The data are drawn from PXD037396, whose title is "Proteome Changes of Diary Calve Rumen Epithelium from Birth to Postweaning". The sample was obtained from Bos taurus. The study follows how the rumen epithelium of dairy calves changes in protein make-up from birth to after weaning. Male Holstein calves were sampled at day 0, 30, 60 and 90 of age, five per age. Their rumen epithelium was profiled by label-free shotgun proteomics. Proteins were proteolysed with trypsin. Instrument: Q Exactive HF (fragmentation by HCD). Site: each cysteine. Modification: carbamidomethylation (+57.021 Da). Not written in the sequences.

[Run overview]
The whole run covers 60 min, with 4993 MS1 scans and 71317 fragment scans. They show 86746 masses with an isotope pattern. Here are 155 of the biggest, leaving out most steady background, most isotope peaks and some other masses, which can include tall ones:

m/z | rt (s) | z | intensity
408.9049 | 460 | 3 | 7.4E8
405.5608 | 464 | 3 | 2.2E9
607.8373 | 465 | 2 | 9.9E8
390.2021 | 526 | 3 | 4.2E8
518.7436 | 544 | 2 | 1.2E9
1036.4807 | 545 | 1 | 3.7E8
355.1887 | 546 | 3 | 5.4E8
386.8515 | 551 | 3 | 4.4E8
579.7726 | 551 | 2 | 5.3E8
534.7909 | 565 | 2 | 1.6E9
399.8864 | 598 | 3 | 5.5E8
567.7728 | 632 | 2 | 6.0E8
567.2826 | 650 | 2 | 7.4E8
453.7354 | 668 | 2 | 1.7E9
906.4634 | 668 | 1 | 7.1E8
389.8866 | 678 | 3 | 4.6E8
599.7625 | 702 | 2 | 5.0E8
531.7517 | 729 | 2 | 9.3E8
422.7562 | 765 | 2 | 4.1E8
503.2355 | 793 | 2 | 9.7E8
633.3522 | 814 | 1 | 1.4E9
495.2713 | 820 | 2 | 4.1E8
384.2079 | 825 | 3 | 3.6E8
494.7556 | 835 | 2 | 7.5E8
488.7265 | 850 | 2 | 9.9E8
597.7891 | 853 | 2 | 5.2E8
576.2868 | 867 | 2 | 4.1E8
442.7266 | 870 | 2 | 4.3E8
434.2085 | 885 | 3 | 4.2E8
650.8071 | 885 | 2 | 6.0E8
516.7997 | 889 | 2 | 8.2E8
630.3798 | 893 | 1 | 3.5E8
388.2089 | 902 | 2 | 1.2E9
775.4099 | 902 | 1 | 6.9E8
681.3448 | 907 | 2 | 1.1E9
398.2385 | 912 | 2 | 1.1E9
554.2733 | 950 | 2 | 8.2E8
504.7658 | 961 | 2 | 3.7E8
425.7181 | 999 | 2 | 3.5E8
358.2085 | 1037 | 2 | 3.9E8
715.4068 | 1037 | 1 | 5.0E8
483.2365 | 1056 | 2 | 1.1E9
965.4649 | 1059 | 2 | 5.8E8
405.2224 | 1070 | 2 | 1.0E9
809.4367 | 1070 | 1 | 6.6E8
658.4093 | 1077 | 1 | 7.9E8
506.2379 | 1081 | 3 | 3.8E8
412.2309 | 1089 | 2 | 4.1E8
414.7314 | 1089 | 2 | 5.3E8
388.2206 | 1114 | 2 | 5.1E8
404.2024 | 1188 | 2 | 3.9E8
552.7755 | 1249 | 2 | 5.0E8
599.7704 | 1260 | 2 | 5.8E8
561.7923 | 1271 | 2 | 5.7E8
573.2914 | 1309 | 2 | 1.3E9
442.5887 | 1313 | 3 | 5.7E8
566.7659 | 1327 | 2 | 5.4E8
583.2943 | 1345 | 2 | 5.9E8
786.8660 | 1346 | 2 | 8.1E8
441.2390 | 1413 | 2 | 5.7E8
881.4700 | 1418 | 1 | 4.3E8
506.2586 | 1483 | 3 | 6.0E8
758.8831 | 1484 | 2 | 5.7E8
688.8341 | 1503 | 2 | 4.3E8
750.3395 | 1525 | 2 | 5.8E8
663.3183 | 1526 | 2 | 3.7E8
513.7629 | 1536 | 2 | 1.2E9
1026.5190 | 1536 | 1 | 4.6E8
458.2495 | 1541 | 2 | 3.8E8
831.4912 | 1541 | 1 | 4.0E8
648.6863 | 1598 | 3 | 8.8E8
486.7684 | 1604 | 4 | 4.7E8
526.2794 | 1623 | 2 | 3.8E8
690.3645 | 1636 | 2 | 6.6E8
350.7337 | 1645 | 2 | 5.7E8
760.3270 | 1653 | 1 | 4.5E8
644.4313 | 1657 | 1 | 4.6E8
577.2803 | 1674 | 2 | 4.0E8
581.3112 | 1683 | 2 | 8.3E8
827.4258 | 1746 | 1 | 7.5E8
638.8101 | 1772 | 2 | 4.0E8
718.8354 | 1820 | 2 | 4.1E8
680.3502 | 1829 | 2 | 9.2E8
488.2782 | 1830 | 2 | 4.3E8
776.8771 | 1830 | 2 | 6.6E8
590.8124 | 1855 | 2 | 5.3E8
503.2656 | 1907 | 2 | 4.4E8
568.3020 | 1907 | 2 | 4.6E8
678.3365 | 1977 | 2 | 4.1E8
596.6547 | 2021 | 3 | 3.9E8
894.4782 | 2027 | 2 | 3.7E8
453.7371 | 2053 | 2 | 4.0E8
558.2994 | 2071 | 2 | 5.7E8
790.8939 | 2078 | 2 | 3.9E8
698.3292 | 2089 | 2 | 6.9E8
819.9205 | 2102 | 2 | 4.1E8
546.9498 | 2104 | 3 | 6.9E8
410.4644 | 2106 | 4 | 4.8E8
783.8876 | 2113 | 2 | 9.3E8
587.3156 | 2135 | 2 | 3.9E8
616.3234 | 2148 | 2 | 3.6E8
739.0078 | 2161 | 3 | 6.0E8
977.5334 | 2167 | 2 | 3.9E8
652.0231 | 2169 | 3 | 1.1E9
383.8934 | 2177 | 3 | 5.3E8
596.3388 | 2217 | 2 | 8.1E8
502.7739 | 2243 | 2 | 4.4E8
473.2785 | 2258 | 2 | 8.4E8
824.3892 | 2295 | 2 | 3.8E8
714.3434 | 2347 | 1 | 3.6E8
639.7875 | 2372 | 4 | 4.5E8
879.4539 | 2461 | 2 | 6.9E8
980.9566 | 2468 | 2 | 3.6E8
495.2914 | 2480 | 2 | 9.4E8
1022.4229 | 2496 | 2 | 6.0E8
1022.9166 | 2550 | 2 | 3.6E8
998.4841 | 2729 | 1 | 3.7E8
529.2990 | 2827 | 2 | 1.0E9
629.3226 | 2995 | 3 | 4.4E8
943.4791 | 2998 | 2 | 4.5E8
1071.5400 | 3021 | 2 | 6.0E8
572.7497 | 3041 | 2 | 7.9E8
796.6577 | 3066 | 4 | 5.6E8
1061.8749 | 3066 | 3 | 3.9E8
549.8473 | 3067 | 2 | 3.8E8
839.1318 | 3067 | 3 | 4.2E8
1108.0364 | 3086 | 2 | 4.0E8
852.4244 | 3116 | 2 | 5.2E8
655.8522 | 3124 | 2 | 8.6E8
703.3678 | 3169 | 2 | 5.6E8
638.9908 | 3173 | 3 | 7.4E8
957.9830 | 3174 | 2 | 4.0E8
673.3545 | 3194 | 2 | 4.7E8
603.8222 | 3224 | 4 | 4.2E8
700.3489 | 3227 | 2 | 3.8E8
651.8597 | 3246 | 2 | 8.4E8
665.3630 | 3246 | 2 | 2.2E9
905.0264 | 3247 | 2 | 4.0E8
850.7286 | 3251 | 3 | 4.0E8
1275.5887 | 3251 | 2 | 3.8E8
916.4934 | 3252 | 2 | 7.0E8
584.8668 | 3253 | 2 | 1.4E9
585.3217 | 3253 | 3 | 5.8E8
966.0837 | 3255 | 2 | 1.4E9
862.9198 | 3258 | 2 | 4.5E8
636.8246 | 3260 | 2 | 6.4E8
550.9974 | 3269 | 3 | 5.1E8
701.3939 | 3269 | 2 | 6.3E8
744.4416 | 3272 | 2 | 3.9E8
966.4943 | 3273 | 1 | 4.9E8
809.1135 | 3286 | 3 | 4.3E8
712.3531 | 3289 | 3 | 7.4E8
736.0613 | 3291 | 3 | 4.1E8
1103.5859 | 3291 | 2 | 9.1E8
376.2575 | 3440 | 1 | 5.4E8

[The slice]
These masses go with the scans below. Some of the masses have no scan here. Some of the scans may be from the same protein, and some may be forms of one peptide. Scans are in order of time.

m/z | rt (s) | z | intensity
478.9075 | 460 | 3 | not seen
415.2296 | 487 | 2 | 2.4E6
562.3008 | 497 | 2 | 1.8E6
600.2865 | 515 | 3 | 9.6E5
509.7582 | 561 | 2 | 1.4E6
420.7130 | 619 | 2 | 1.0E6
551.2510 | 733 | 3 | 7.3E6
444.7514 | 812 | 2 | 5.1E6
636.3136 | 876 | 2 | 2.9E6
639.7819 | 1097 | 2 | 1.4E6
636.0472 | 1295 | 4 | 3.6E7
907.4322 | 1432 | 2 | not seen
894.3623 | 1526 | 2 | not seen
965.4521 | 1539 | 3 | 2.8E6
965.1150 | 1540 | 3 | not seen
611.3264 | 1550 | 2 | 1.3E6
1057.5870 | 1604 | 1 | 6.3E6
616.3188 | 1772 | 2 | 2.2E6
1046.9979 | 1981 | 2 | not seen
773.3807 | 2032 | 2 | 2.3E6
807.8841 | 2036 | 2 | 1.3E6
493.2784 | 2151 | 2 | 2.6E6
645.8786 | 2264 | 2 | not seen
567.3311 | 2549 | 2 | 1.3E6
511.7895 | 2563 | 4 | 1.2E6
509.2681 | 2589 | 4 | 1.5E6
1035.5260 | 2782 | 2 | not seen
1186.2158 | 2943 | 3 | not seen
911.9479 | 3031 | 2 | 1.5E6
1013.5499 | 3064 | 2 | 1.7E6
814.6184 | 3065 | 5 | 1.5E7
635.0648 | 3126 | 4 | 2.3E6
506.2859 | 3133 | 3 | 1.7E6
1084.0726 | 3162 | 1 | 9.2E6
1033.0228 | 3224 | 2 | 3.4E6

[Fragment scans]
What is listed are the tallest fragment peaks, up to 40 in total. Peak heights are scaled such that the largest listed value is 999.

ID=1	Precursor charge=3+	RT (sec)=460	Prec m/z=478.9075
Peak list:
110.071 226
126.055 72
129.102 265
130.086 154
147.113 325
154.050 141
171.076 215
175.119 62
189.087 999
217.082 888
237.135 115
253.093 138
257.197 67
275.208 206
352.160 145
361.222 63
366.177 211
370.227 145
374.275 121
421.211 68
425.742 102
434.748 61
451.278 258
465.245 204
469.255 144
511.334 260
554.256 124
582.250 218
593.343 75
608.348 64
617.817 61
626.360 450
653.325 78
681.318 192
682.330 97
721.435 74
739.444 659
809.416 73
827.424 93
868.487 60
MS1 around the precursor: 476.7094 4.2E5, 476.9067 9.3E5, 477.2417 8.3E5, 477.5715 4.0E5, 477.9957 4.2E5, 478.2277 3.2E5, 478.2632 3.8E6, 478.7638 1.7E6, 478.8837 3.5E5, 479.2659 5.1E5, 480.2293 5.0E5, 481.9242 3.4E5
Rank 1: EASSKDQEVGEKK
Estimated confidence: moderate
Peak assignments:
147.113,y1
275.208,y2
617.817,y11^2+
653.325,y12^2+
129.102,y1-18
130.086,y1-17
257.197,y2-18
Probable co-eluting peptide: SEIDHVKK/2 at m/z 478.26, with b2 217.082, y3 374.275, y4 511.334, b5 582.250, y5 626.360, b6 681.318, y6 739.444, b7 809.416, y7 868.487

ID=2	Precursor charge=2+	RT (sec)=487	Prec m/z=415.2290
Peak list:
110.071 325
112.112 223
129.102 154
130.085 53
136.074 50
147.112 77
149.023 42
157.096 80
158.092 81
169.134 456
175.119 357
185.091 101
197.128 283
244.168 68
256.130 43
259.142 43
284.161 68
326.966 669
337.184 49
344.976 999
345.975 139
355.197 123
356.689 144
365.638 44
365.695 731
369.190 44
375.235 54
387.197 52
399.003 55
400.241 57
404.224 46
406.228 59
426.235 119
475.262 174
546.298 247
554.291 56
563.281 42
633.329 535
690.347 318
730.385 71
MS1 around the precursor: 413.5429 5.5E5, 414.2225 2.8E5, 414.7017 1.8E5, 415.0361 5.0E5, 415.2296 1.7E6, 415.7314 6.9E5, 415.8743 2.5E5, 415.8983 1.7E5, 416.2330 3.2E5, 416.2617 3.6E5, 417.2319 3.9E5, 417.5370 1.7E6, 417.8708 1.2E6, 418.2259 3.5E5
Rank 1: SVPAAGATR
Estimated confidence: very high
Source protein: ER membrane protein complex subunit 10 (EMC10, A1A4M2)
Peak assignments:
175.119,y1
404.224,y4
475.262,y5
546.298,y6
284.161,b3
355.197,b4
426.235,b5
554.291,b7
158.092,y1-17
259.142,y2-17
387.197,y4-17
337.184,b4-18
406.228,p-18^2+

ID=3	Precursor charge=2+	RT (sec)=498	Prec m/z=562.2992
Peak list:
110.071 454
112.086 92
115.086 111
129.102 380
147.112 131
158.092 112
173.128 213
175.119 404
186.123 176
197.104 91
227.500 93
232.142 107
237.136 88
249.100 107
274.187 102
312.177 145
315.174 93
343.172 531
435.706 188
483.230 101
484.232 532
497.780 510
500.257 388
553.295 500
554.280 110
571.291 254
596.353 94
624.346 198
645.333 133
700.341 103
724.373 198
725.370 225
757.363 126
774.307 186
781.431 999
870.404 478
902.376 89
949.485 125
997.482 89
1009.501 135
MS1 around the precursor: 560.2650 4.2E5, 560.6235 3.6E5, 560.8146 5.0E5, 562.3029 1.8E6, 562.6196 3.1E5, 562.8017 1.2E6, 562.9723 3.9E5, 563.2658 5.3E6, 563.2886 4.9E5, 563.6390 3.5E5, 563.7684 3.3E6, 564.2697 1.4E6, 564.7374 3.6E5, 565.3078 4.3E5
Rank 1: EGRPIAPGGGGR
Estimated confidence: very high
Source protein: V-set and immunoglobulin domain containing 10 like (VSIG10L, F1MKV3)
Peak assignments:
175.119,y1
232.142,y2
500.257,y6
571.291,y7
781.431,y9
497.780,y11^2+
343.172,b3
624.346,b6
949.485,b11
158.092,y1-17
483.230,y6-17
315.174,a3
596.353,a6
553.295,p-18^2+
112.086,Imm-R-17

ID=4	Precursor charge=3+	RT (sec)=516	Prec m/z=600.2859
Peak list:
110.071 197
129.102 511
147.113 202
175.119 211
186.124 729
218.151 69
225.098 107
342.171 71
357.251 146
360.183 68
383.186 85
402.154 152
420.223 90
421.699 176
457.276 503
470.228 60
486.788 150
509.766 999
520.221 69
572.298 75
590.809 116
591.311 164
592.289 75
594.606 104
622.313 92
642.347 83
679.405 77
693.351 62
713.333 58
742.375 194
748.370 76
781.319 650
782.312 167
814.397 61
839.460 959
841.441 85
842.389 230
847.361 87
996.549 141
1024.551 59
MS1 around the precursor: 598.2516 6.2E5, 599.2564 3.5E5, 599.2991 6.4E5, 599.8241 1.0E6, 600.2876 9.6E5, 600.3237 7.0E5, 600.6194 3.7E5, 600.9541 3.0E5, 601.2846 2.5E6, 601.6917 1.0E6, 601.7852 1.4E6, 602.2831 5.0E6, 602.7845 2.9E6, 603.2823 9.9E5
Rank 1: no peptide assigned

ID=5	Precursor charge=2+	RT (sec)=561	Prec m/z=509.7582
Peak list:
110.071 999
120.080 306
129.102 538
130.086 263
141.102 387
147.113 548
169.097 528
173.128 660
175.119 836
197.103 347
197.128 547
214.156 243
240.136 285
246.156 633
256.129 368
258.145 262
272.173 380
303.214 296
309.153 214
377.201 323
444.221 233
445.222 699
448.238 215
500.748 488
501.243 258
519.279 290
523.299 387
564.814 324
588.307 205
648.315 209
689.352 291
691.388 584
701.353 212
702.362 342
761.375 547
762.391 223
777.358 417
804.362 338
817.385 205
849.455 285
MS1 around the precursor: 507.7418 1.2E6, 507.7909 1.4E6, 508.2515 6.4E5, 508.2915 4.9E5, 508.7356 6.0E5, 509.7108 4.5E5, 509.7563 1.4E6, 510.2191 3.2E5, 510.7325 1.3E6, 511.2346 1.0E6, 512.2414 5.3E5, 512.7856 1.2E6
Rank 1: QLEEAATEK
Estimated confidence: very high
Source protein: Nuclear mitotic apparatus protein 1 (NUMA1, A0ABI0P0E9)
Peak assignments:
147.113,y1
377.201,y3
448.238,y4
519.279,y5
648.315,y6
777.358,y7
129.102,y1-18
130.086,y1-17
258.145,y2-18
214.156,a2
500.748,p-18^2+
501.243,p-17^2+

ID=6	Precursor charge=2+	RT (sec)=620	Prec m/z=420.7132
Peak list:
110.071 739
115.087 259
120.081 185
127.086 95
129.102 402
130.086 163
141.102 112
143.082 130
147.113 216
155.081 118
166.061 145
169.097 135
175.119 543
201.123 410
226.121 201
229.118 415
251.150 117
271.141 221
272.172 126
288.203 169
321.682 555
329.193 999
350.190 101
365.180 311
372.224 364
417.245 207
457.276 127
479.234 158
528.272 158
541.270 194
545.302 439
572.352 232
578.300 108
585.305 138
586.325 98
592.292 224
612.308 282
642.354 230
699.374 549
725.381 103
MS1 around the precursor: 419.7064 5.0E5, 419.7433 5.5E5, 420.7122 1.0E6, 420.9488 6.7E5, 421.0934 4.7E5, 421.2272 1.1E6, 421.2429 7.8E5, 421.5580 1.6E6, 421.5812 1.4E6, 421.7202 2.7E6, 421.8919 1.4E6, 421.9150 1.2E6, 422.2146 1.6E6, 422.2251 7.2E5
Rank 1: VEAPDPGR
Estimated confidence: high
Source protein: V-set and immunoglobulin domain containing 10 like (VSIG10L, F1MKV3)
Peak assignments:
175.119,y1
329.193,y3
541.270,y5
271.141,y5^2+
612.308,y6
229.118,b2
201.123,a2
Probable co-eluting peptide: AAGPQEIR/2 at m/z 421.23, with b2 143.082, y2 288.203, y3 417.245, y4 545.302, y5 642.354, y6 699.374

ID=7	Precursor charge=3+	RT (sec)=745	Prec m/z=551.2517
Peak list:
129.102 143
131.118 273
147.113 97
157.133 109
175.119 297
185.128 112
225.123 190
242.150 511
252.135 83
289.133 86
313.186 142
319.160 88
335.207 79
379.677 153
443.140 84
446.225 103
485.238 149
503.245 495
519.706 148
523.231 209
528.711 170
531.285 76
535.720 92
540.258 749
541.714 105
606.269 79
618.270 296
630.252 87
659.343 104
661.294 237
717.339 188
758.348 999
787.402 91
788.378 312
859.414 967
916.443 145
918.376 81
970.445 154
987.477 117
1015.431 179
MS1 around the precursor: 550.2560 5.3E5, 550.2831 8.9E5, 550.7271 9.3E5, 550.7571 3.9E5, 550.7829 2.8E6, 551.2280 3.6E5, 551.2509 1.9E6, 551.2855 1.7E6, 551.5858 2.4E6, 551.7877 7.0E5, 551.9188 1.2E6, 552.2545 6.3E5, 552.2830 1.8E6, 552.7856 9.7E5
Rank 1: GPRGDPGEAGPQ(deam)GDQGR
Estimated confidence: very low
Competing matches: GPRGDPGEAGPQGDQ(deam)GR, very low
Positional isomers that this scan does not fully resolve.
Source protein: Collagen alpha-1(VI) chain (COL6A1, E1BI98), if the peptide is right
Peak assignments (best match):
175.119,y1
661.294,y6
758.348,y7
379.677,y7^2+
1015.431,y10
319.160,b7^2+

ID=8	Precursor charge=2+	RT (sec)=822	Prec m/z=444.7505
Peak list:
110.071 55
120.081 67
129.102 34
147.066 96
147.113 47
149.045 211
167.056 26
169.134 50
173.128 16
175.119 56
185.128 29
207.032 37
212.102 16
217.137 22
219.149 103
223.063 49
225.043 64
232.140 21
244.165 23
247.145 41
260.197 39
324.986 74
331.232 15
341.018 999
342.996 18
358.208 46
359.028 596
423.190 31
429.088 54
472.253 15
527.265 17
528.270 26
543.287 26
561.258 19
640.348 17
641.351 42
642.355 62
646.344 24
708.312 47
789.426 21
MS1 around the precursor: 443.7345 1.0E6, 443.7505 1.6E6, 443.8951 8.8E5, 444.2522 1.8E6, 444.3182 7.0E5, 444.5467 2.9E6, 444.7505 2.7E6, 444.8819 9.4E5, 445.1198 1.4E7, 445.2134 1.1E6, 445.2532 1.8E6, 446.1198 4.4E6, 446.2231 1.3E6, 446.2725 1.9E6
Rank 1: VFVANPNK
Estimated confidence: high
Source protein: Calcium-binding protein 39 (CAB39, Q29RI6)
Peak assignments:
147.113,y1
358.208,y3
472.253,y4
543.287,y5
642.355,y6
789.426,y7
247.145,b2
129.102,y1-18
219.149,a2
120.081,Imm-F

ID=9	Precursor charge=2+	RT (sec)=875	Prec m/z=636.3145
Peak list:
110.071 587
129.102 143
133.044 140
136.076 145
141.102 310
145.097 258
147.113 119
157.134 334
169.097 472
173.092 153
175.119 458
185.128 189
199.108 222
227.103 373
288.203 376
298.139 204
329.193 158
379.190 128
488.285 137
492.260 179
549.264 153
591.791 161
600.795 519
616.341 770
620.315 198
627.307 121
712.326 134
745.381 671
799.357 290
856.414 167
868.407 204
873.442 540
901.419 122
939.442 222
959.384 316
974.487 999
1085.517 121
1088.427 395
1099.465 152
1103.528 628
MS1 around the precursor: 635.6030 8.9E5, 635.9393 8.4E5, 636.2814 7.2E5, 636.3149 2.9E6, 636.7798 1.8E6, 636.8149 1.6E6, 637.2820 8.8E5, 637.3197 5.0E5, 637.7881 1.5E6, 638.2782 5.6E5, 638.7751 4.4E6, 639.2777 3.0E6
Rank 1: APETQEGAAELR
Estimated confidence: very high
Source protein: V-set and immunoglobulin domain containing 10 like (VSIG10L, F1MKV3)
Peak assignments:
175.119,y1
288.203,y2
488.285,y4
616.341,y6
745.381,y7
873.442,y8
974.487,y9
1103.528,y10
600.795,y11^2+
169.097,b2
298.139,b3
856.414,y8-17
1085.517,y10-18
591.791,y11-18^2+
141.102,a2
627.307,p-18^2+
199.108,PE-28 internal
227.103,PE internal

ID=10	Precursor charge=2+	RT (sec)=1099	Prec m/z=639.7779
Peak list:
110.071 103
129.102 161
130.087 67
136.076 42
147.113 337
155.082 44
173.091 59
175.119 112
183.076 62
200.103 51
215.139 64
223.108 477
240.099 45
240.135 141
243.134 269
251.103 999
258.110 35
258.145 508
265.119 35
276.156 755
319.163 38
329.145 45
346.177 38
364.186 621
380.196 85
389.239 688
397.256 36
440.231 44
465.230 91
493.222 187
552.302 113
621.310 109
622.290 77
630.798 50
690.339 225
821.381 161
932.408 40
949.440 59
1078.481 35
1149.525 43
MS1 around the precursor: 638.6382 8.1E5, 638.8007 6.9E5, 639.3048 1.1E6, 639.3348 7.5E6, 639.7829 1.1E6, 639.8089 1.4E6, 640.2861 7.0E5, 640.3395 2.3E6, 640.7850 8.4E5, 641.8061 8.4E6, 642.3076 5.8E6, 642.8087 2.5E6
Rank 1: EAEQMGSELER
Estimated confidence: high
Source protein: Nuclear mitotic apparatus protein 1 (NUMA1, A0ABI0P0E9)
Peak assignments:
175.119,y1
690.339,y6
821.381,y7
949.440,y8
1078.481,y9
1149.525,y10
932.408,y8-17
183.076,b2-18
173.091,a2

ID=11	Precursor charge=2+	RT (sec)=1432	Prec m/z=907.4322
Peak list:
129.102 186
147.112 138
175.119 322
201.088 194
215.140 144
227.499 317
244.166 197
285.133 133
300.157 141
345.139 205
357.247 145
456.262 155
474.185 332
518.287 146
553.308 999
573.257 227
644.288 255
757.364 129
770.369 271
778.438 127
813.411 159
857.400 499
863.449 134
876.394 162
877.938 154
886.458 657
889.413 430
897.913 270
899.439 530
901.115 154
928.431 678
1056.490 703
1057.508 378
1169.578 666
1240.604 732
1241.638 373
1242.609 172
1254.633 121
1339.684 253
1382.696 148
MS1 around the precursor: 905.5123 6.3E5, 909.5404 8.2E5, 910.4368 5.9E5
Rank 1: SGEAEVALQASGCPPPSR with an M+1 precursor
Estimated confidence: very high
Source protein: V-set and immunoglobulin domain containing 10 like (VSIG10L, F1MKV3)
Peak assignments:
175.119,y1
456.262,y4
553.308,y5
770.369,y7
857.400,y8
928.431,y9
1056.490,y10
1169.578,y11
1240.604,y12
1339.684,y13
345.139,b4
474.185,b5
573.257,b6
644.288,b7
757.364,b8
897.913,p-18^2+
201.088,EA internal
300.157,AEV internal

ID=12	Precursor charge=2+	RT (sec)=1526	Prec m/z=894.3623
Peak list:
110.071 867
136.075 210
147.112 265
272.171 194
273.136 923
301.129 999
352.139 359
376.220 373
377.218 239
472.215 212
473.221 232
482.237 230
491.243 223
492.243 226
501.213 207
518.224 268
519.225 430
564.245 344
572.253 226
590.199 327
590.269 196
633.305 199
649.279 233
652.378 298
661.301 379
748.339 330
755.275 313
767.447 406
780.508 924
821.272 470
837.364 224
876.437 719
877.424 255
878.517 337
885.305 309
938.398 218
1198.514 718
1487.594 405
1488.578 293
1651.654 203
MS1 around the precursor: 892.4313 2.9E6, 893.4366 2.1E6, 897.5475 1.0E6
Rank 1: HYCEPYTSWCQEK
Estimated confidence: very high
Source protein: MICOS complex subunit MIC26 (APOO, Q148H0)
Peak assignments:
147.112,y1
564.245,y4
837.364,y6
938.398,y7
1198.514,y9
1487.594,y11
301.129,b2
590.199,b4
273.136,a2
110.071,Imm-H
136.075,Imm-Y

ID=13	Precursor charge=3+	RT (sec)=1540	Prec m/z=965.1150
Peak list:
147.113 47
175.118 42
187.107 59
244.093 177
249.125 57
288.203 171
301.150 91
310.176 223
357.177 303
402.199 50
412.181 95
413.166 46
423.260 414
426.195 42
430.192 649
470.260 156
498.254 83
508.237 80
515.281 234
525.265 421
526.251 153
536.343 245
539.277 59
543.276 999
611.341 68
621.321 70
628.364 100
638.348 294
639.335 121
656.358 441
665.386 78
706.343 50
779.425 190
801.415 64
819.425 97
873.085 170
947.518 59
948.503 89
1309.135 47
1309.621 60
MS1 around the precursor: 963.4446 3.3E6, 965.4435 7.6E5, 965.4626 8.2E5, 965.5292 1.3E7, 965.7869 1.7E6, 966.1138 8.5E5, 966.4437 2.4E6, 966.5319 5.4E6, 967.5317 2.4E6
Rank 1: FEPGQSHAGVVQYSHNQMQEHVDLR
Estimated confidence: low
Source protein: Collagen alpha-1(VI) chain (COL6A1, E1BI98), if the peptide is right
Peak assignments:
175.118,y1
288.203,y2
1309.135,y23^2+
873.085,y23^3+
249.125,a2

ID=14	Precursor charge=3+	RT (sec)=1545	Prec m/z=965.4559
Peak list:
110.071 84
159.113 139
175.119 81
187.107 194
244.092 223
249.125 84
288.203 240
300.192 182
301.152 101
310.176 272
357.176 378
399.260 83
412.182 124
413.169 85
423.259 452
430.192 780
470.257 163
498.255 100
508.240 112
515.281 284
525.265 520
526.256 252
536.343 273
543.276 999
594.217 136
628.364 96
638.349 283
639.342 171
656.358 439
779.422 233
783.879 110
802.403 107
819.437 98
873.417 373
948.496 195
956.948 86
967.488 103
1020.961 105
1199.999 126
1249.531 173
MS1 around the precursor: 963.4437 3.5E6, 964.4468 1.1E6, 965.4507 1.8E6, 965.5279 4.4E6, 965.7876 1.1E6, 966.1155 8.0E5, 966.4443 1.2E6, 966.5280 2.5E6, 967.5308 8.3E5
Rank 1: FEPGQSHAGVVQYSHNQMQEHVDLR with an M+1 precursor
Estimated confidence: very low
Source protein: Collagen alpha-1(VI) chain (COL6A1, E1BI98), if the peptide is right
Peak assignments:
175.119,y1
288.203,y2
249.125,a2
110.071,Imm-H

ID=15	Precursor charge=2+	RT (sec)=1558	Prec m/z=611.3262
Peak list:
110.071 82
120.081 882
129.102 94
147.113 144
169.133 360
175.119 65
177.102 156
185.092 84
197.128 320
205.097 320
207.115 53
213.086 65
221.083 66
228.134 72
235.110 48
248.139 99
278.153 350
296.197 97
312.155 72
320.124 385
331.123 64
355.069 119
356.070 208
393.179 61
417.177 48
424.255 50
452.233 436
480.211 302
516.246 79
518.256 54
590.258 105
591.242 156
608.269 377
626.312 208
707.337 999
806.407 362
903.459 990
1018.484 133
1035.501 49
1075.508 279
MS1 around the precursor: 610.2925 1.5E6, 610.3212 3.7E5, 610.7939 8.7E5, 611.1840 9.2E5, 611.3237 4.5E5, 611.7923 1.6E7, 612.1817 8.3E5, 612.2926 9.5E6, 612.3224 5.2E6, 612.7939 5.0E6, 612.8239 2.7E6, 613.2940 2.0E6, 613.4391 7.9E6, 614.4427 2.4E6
Rank 1: none found
Part of the spectrum fits: FGDPVVQSDMK/2 at m/z 611.79, with y1 147.113, b2 205.097, y2 278.153, b3 320.124, y3 393.179, b4 417.177, y4 480.211, b5 516.246, y5 608.269, y6 707.337, y7 806.407, y8 903.459, y9 1018.484, y10 1075.508

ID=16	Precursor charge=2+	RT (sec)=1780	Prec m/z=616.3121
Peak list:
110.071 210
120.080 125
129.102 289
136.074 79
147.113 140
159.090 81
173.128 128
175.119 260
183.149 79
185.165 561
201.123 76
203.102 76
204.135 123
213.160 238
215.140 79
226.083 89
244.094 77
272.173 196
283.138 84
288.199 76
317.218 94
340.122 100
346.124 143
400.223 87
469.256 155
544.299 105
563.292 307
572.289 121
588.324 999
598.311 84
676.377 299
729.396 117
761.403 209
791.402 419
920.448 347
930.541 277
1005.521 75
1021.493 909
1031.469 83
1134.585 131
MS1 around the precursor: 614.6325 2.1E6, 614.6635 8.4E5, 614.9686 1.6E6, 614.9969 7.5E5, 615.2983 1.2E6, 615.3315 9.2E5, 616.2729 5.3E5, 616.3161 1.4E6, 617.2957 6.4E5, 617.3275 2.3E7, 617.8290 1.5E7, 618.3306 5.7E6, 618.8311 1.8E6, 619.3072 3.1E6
Rank 1: ENNLSEEVLGK
Estimated confidence: high
Source protein: DLG associated protein 4 (DLGAP4, A0A3Q1NE17)
Peak assignments:
147.113,y1
204.135,y2
317.218,y3
761.403,y7
244.094,b2
129.102,y1-18
226.083,b2-18
340.122,b3-18

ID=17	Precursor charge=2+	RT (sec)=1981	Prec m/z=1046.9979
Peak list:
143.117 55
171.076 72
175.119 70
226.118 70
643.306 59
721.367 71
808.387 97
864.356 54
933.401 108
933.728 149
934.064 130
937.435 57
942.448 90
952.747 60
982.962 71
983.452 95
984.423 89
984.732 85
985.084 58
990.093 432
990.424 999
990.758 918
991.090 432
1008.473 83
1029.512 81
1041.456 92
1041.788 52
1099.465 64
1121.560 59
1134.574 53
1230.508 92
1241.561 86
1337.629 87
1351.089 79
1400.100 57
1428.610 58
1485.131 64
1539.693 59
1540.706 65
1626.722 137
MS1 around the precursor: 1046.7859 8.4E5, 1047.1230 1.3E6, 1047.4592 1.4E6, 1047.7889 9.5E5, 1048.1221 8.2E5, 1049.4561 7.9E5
Rank 1: GAPGALSSDSELAESPYSQAR
Estimated confidence: very high
Source protein: Cingulin (CGN, F1MYN2)
Peak assignments:
175.119,y1
721.367,y6
808.387,y7
937.435,y8
1008.473,y9
1121.560,y10
1337.629,y12
1539.693,y14
1626.722,y15
982.962,y19^2+
226.118,b3
1540.706,y14 13C

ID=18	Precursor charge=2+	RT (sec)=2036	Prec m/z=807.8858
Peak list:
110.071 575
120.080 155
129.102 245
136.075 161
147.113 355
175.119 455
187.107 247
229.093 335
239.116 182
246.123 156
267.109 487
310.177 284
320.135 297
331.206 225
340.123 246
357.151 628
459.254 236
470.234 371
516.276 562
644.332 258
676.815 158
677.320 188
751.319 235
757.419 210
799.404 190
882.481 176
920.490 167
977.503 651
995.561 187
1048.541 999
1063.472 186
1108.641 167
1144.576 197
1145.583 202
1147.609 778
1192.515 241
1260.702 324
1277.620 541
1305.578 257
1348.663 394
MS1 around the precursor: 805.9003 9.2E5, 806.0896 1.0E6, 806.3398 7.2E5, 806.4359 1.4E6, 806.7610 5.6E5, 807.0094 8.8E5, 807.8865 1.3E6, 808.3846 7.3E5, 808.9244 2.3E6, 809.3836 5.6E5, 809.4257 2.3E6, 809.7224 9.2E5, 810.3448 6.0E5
Rank 1: HEAPDELLTYDGVR
Estimated confidence: high
Source protein: Transducin beta-like protein 3 (TBL3, Q2KJJ5)
Peak assignments:
175.119,y1
331.206,y3
1277.620,y11
1348.663,y12
267.109,b2
1048.541,y9-17
320.135,b3-18
239.116,a2
110.071,Imm-H
136.075,Imm-Y

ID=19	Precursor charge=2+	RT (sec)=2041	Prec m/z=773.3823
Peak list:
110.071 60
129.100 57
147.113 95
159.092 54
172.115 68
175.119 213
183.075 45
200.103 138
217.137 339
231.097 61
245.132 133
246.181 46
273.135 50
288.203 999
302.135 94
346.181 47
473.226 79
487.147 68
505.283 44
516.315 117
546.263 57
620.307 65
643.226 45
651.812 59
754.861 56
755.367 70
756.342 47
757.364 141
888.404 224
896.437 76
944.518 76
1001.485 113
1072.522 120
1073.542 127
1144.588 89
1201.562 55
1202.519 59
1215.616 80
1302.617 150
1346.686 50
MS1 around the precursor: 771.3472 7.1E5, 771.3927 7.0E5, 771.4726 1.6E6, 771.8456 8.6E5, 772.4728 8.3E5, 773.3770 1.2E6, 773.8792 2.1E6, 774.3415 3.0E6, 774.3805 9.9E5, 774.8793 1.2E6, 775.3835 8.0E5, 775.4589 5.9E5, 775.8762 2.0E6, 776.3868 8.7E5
Rank 1: AQMAAETEAAVLGQR
Estimated confidence: high
Source protein: Cingulin (CGN, F1MYN2)
Peak assignments:
175.119,y1
944.518,y9
1073.542,y10
1144.588,y11
1215.616,y12
1346.686,y13
200.103,b2
473.226,b5
183.075,b2-17

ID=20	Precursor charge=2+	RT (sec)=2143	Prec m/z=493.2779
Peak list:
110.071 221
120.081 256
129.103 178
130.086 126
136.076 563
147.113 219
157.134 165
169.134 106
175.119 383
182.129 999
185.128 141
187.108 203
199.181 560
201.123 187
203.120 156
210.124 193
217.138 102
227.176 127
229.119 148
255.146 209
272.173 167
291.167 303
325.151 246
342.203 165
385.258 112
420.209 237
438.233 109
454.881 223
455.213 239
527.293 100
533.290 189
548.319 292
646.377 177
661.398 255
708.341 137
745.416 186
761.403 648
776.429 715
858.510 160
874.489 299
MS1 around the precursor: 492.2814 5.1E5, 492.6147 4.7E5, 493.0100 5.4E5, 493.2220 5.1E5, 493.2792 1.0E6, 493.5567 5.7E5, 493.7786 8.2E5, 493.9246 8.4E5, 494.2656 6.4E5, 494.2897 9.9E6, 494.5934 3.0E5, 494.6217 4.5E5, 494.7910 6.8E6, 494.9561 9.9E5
Rank 1: KGLGDSRPR
Estimated confidence: low
Source protein: DLG associated protein 4 (DLGAP4, A0A3Q1NE17), if the peptide is right
Peak assignments:
175.119,y1
272.173,y2
255.146,y2-17

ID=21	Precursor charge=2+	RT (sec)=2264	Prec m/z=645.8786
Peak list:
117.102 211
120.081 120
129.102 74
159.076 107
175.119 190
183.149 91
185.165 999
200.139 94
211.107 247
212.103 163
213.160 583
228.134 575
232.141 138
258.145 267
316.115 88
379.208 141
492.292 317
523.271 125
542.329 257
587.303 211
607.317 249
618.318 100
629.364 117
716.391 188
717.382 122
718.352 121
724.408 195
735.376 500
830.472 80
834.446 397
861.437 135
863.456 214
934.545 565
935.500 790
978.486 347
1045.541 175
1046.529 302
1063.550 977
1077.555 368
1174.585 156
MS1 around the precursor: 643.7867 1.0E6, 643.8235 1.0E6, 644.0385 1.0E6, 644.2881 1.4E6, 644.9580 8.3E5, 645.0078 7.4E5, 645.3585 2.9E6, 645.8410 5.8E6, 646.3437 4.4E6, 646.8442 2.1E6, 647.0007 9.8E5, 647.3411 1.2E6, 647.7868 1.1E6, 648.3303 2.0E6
Rank 1: SAVVPLPLQNPR
Estimated confidence: high
Source protein: V-set and immunoglobulin domain containing 10 like (VSIG10L, F1MKV3)
Peak assignments:
175.119,y1
724.408,y6
934.545,y8
159.076,b2
258.145,b3

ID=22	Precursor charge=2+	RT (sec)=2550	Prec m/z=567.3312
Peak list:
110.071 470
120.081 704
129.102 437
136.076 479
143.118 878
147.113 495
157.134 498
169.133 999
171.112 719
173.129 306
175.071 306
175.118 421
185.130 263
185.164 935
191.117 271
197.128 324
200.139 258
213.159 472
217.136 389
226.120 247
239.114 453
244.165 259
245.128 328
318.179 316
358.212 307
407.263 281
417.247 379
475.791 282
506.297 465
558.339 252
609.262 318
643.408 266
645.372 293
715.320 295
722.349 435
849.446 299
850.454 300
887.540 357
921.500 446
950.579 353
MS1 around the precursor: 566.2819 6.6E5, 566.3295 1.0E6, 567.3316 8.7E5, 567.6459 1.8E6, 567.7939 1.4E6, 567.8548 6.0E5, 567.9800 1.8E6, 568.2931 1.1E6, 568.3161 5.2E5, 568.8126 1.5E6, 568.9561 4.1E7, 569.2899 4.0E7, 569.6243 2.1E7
Rank 1: VLASDAAVFLK
Estimated confidence: high
Source protein: Epidermal growth factor receptor pathway substrate 15 (EPS15, A0A3Q1NM87)
Peak assignments:
147.113,y1
407.263,y3
850.454,y8
921.500,y9
213.159,b2
129.102,y1-18
185.164,a2
318.179,AVF internal
120.081,Imm-F

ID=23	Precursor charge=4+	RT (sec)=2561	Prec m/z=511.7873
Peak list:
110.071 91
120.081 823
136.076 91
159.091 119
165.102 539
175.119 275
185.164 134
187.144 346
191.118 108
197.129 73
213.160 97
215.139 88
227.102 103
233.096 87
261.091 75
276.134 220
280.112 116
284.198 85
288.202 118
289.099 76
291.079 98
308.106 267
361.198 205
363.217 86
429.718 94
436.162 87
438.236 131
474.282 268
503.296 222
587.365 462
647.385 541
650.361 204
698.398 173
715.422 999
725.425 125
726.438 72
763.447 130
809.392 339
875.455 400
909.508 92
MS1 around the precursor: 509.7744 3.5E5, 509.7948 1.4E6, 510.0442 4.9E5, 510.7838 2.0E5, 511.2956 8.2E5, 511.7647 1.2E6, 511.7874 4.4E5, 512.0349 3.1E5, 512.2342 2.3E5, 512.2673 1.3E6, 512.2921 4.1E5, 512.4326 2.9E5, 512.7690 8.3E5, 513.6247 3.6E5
Rank 1: VTHLKEELPTWATHILR
Estimated confidence: low
Source protein: Prominin 2 (PROM2, E1BM92), if the peptide is right
Peak assignments:
175.119,y1
288.202,y2
110.071,Imm-H
159.091,Imm-W

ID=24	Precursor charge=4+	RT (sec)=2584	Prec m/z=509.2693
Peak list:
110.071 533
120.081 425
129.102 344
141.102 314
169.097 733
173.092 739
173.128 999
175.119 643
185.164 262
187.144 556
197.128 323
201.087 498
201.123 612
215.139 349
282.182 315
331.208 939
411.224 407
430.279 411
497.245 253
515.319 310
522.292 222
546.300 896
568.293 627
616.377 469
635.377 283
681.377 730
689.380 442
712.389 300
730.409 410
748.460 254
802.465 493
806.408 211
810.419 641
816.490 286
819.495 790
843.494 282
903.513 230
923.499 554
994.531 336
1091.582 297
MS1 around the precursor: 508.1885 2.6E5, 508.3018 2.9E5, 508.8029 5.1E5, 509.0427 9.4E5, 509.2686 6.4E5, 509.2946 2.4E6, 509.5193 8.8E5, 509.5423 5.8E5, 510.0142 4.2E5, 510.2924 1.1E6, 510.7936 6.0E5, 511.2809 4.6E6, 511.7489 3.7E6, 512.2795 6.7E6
Rank 1: NIHINDNVLHSAFEVGVR
Estimated confidence: low
Source protein: GDP-L-fucose synthase (GFUS, A0A3S5ZPJ7), if the peptide is right
Peak assignments:
175.119,y1
331.208,y3
430.279,y4
110.071,Imm-H
120.081,Imm-F

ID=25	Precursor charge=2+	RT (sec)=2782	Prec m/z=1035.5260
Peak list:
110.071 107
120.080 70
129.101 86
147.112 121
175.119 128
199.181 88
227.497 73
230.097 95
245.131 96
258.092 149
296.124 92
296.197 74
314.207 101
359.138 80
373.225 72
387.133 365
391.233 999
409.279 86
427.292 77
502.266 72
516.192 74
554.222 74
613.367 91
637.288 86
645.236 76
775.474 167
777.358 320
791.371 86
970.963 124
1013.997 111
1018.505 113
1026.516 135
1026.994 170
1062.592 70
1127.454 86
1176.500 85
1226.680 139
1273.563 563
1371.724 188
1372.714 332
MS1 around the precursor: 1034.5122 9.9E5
Rank 1: LLSLLQEPPCQGCAGALDK
Estimated confidence: high
Source protein: Prominin 2 (PROM2, E1BM92)
Peak assignments:
147.112,y1
791.371,y8
1176.500,y11
1273.563,y12
637.288,y12^2+
314.207,b3
427.292,b4
129.101,y1-18
296.197,b3-18
409.279,b4-18
199.181,a2
1026.516,p-18^2+
1026.994,p-17^2+

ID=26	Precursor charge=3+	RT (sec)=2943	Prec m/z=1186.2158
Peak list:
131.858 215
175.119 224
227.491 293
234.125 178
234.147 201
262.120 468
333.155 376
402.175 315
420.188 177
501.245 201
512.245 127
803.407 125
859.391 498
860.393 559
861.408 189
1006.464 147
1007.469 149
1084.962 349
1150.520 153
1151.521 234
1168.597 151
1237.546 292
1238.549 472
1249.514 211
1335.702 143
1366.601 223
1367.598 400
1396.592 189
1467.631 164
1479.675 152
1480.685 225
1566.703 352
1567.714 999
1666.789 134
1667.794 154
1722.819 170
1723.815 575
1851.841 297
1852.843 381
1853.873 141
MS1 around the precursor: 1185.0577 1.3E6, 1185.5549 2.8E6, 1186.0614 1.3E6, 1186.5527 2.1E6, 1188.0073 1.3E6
Rank 1: KECENCDCLQGFQLTHSLGGGTGSGMGTLLISK with an M+1 precursor
Estimated confidence: very low
Source protein: Tubulin beta-3 chain (TUBB3, Q2T9S0), if the peptide is right
Peak assignments:
234.147,y2
1335.702,y15

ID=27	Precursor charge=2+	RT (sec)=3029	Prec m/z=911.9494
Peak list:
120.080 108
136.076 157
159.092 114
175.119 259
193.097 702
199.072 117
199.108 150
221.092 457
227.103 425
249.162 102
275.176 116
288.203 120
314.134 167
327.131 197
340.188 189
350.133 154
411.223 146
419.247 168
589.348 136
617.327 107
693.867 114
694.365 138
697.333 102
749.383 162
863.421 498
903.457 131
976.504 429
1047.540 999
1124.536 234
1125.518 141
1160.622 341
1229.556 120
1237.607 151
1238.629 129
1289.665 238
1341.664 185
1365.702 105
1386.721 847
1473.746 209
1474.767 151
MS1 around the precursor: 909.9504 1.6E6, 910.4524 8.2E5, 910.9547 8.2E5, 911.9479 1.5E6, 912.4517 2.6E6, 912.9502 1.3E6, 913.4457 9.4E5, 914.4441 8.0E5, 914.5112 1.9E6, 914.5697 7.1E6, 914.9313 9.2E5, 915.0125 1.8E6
Rank 1: GYESPEIALNCGIMLR
Estimated confidence: very high
Source protein: Calcium-binding protein 39 (CAB39, Q29RI6)
Peak assignments:
175.119,y1
288.203,y2
419.247,y3
589.348,y5
749.383,y6
863.421,y7
976.504,y8
1047.540,y9
1160.622,y10
1289.665,y11
1386.721,y12
693.867,y12^2+
1473.746,y13
221.092,b2
350.133,b3
193.097,a2
199.108,PE-28 internal
227.103,PE internal
314.134,ESP internal
340.188,PEI internal
411.223,PEIA internal
136.076,Imm-Y
694.365,y12^2+ 13C

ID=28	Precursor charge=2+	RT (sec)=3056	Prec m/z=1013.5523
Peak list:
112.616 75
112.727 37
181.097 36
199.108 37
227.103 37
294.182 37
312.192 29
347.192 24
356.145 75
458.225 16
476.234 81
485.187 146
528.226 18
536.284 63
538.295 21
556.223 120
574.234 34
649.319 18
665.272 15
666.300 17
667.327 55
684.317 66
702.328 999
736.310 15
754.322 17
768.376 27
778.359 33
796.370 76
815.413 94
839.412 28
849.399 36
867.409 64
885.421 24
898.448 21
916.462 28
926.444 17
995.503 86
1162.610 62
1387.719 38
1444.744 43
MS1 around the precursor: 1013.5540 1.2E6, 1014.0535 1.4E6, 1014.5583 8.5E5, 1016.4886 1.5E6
Rank 1: VLAAGGLGPGAPLTSLDPTYR
Estimated confidence: low
Source protein: V-set and immunoglobulin domain containing 10 like (VSIG10L, F1MKV3), if the peptide is right
Peak assignments:
536.284,y4
1162.610,y10
1387.719,y13
1444.744,y14

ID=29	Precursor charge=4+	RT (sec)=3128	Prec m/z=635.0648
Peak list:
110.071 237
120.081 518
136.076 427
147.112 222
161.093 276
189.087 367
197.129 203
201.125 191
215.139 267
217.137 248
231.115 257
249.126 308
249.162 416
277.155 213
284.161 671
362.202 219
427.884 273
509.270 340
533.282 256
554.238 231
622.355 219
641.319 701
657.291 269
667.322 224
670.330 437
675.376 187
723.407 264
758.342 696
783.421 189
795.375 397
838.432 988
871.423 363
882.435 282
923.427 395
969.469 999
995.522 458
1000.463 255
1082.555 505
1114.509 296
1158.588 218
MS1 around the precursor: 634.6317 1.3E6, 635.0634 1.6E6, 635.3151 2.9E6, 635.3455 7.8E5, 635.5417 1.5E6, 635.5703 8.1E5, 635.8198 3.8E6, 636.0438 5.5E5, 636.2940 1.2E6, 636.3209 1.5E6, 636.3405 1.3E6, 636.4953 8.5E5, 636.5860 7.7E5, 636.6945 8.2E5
Rank 1: EFASHLQQLQGALNELTEEHSR
Estimated confidence: low
Source protein: Nuclear mitotic apparatus protein 1 (NUMA1, A0ABI0P0E9), if the peptide is right
Peak assignments:
657.291,y5
758.342,y6
871.423,y7
1000.463,y8
1114.509,y9
554.238,b5-18
667.322,b6-18
795.375,b7-18
923.427,b8-18
249.126,a2
110.071,Imm-H
120.081,Imm-F

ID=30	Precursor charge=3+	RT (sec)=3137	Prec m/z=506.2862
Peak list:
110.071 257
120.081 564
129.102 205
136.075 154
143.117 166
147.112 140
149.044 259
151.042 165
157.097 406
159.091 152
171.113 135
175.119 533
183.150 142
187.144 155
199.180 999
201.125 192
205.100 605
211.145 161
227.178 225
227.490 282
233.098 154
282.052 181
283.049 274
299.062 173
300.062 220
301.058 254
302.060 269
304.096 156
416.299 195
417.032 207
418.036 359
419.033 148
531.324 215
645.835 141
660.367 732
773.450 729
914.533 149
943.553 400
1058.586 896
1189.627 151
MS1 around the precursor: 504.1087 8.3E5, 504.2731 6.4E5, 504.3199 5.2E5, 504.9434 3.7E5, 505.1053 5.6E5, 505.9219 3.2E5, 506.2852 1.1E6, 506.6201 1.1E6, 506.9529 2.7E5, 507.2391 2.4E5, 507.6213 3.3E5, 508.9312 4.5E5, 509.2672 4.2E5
Rank 1: ILTMDGLIEDIKR
Estimated confidence: very high
Source protein: Small ribosomal subunit protein bS21m (MRPS21, P82920)
Peak assignments:
175.119,y1
416.299,y3
531.324,y4
660.367,y5
773.450,y6
943.553,y8
1058.586,y9
1189.627,y10
645.835,y11^2+
227.178,b2
199.180,a2
143.117,GL-28 internal
171.113,GL internal
304.096,MDG internal

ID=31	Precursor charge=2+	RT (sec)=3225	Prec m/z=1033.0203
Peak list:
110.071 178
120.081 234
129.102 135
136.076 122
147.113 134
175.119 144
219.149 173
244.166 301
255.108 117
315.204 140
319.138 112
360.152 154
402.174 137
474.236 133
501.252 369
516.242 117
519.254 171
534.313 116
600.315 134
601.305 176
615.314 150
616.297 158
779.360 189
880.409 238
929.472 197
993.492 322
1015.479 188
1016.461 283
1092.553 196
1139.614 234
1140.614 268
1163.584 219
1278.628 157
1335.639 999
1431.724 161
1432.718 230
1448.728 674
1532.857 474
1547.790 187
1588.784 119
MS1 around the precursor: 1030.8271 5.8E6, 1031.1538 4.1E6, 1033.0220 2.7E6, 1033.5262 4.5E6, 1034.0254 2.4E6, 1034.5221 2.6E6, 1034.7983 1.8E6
Rank 1: EFTVGVYEPLPELSMQPK with an M+1 precursor
Estimated confidence: high
Source protein: V-set and immunoglobulin domain containing 10 like (VSIG10L, F1MKV3)
Peak assignments:
147.113,y1
244.166,y2
929.472,y8
1139.614,y10
1431.724,y12
129.102,y1-18
360.152,b3-18
516.242,b5-18
615.314,b6-18
120.081,Imm-F
136.076,Imm-Y
1140.614,y10 13C
1432.718,y12 13C

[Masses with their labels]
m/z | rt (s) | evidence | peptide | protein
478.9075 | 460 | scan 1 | EASSKDQEVGEKK (uncertain) | -
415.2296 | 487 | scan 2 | SVPAAGATR | EMC10
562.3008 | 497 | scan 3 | EGRPIAPGGGGR | VSIG10L
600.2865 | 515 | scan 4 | unknown | -
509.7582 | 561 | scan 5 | QLEEAATEK | NUMA1
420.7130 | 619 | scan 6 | VEAPDPGR | VSIG10L
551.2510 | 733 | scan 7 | GPRGDPGEAGPQ(deam)GDQGR (only a guess) | COL6A1, if the peptide is right
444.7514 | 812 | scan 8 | VFVANPNK | CAB39
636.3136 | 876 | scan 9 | APETQEGAAELR | VSIG10L
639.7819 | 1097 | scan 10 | EAEQMGSELER | NUMA1
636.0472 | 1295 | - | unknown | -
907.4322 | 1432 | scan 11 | SGEAEVALQASGCPPPSR with an M+1 precursor | VSIG10L
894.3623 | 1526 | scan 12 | HYCEPYTSWCQEK | APOO
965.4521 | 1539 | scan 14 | FEPGQSHAGVVQYSHNQMQEHVDLR with an M+1 precursor (only a guess) | COL6A1, if the peptide is right
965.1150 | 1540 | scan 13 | FEPGQSHAGVVQYSHNQMQEHVDLR (uncertain) | COL6A1, if the peptide is right
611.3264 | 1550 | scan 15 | unknown | -
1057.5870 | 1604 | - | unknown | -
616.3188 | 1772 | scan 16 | ENNLSEEVLGK | DLGAP4
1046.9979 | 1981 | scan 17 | GAPGALSSDSELAESPYSQAR | CGN
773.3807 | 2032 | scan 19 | AQMAAETEAAVLGQR | CGN
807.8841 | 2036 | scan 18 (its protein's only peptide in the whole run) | HEAPDELLTYDGVR | TBL3 (rests on one peptide)
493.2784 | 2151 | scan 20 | KGLGDSRPR (uncertain) | DLGAP4, if the peptide is right
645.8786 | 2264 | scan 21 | SAVVPLPLQNPR | VSIG10L
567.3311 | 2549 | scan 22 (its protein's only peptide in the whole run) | VLASDAAVFLK | EPS15 (rests on one peptide)
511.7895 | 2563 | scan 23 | VTHLKEELPTWATHILR (only a guess) | PROM2, if the peptide is right
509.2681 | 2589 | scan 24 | NIHINDNVLHSAFEVGVR (uncertain) | GFUS, if the peptide is right
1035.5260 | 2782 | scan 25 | LLSLLQEPPCQGCAGALDK | PROM2
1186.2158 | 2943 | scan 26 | KECENCDCLQGFQLTHSLGGGTGSGMGTLLISK with an M+1 precursor (only a guess) | TUBB3, if the peptide is right
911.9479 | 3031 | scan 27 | GYESPEIALNCGIMLR | CAB39
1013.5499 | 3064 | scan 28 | VLAAGGLGPGAPLTSLDPTYR (uncertain) | VSIG10L, if the peptide is right
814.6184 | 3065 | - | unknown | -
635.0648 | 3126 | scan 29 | EFASHLQQLQGALNELTEEHSR (uncertain) | NUMA1, if the peptide is right
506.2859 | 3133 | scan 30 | ILTMDGLIEDIKR | MRPS21
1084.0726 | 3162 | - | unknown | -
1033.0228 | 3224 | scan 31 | EFTVGVYEPLPELSMQPK with an M+1 precursor | VSIG10L

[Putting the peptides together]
- Scans 3, 6, 9, 11, 21 and 31: 6 peptides of V-set and immunoglobulin domain containing 10 like (VSIG10L, F1MKV3). These scans cover residues 328-357, 629-646, 652-663, 742-749 and 767-778 of its 912 residues. Scan 28 may belong here too.
- Scans 5 and 10: 2 peptides of Nuclear mitotic apparatus protein 1 (NUMA1, A0ABI0P0E9). These scans cover residues 565-573 and 972-982 of its 2114 residues. Scan 29 may belong here too.
- Scans 8 and 27: 2 peptides of Calcium-binding protein 39 (CAB39, Q29RI6). These scans cover residues 133-148 and 280-287 of its 341 residues.
- Scans 17 and 19: 2 peptides of Cingulin (CGN, F1MYN2). These scans cover residues 104-124 and 709-723 of its 1209 residues.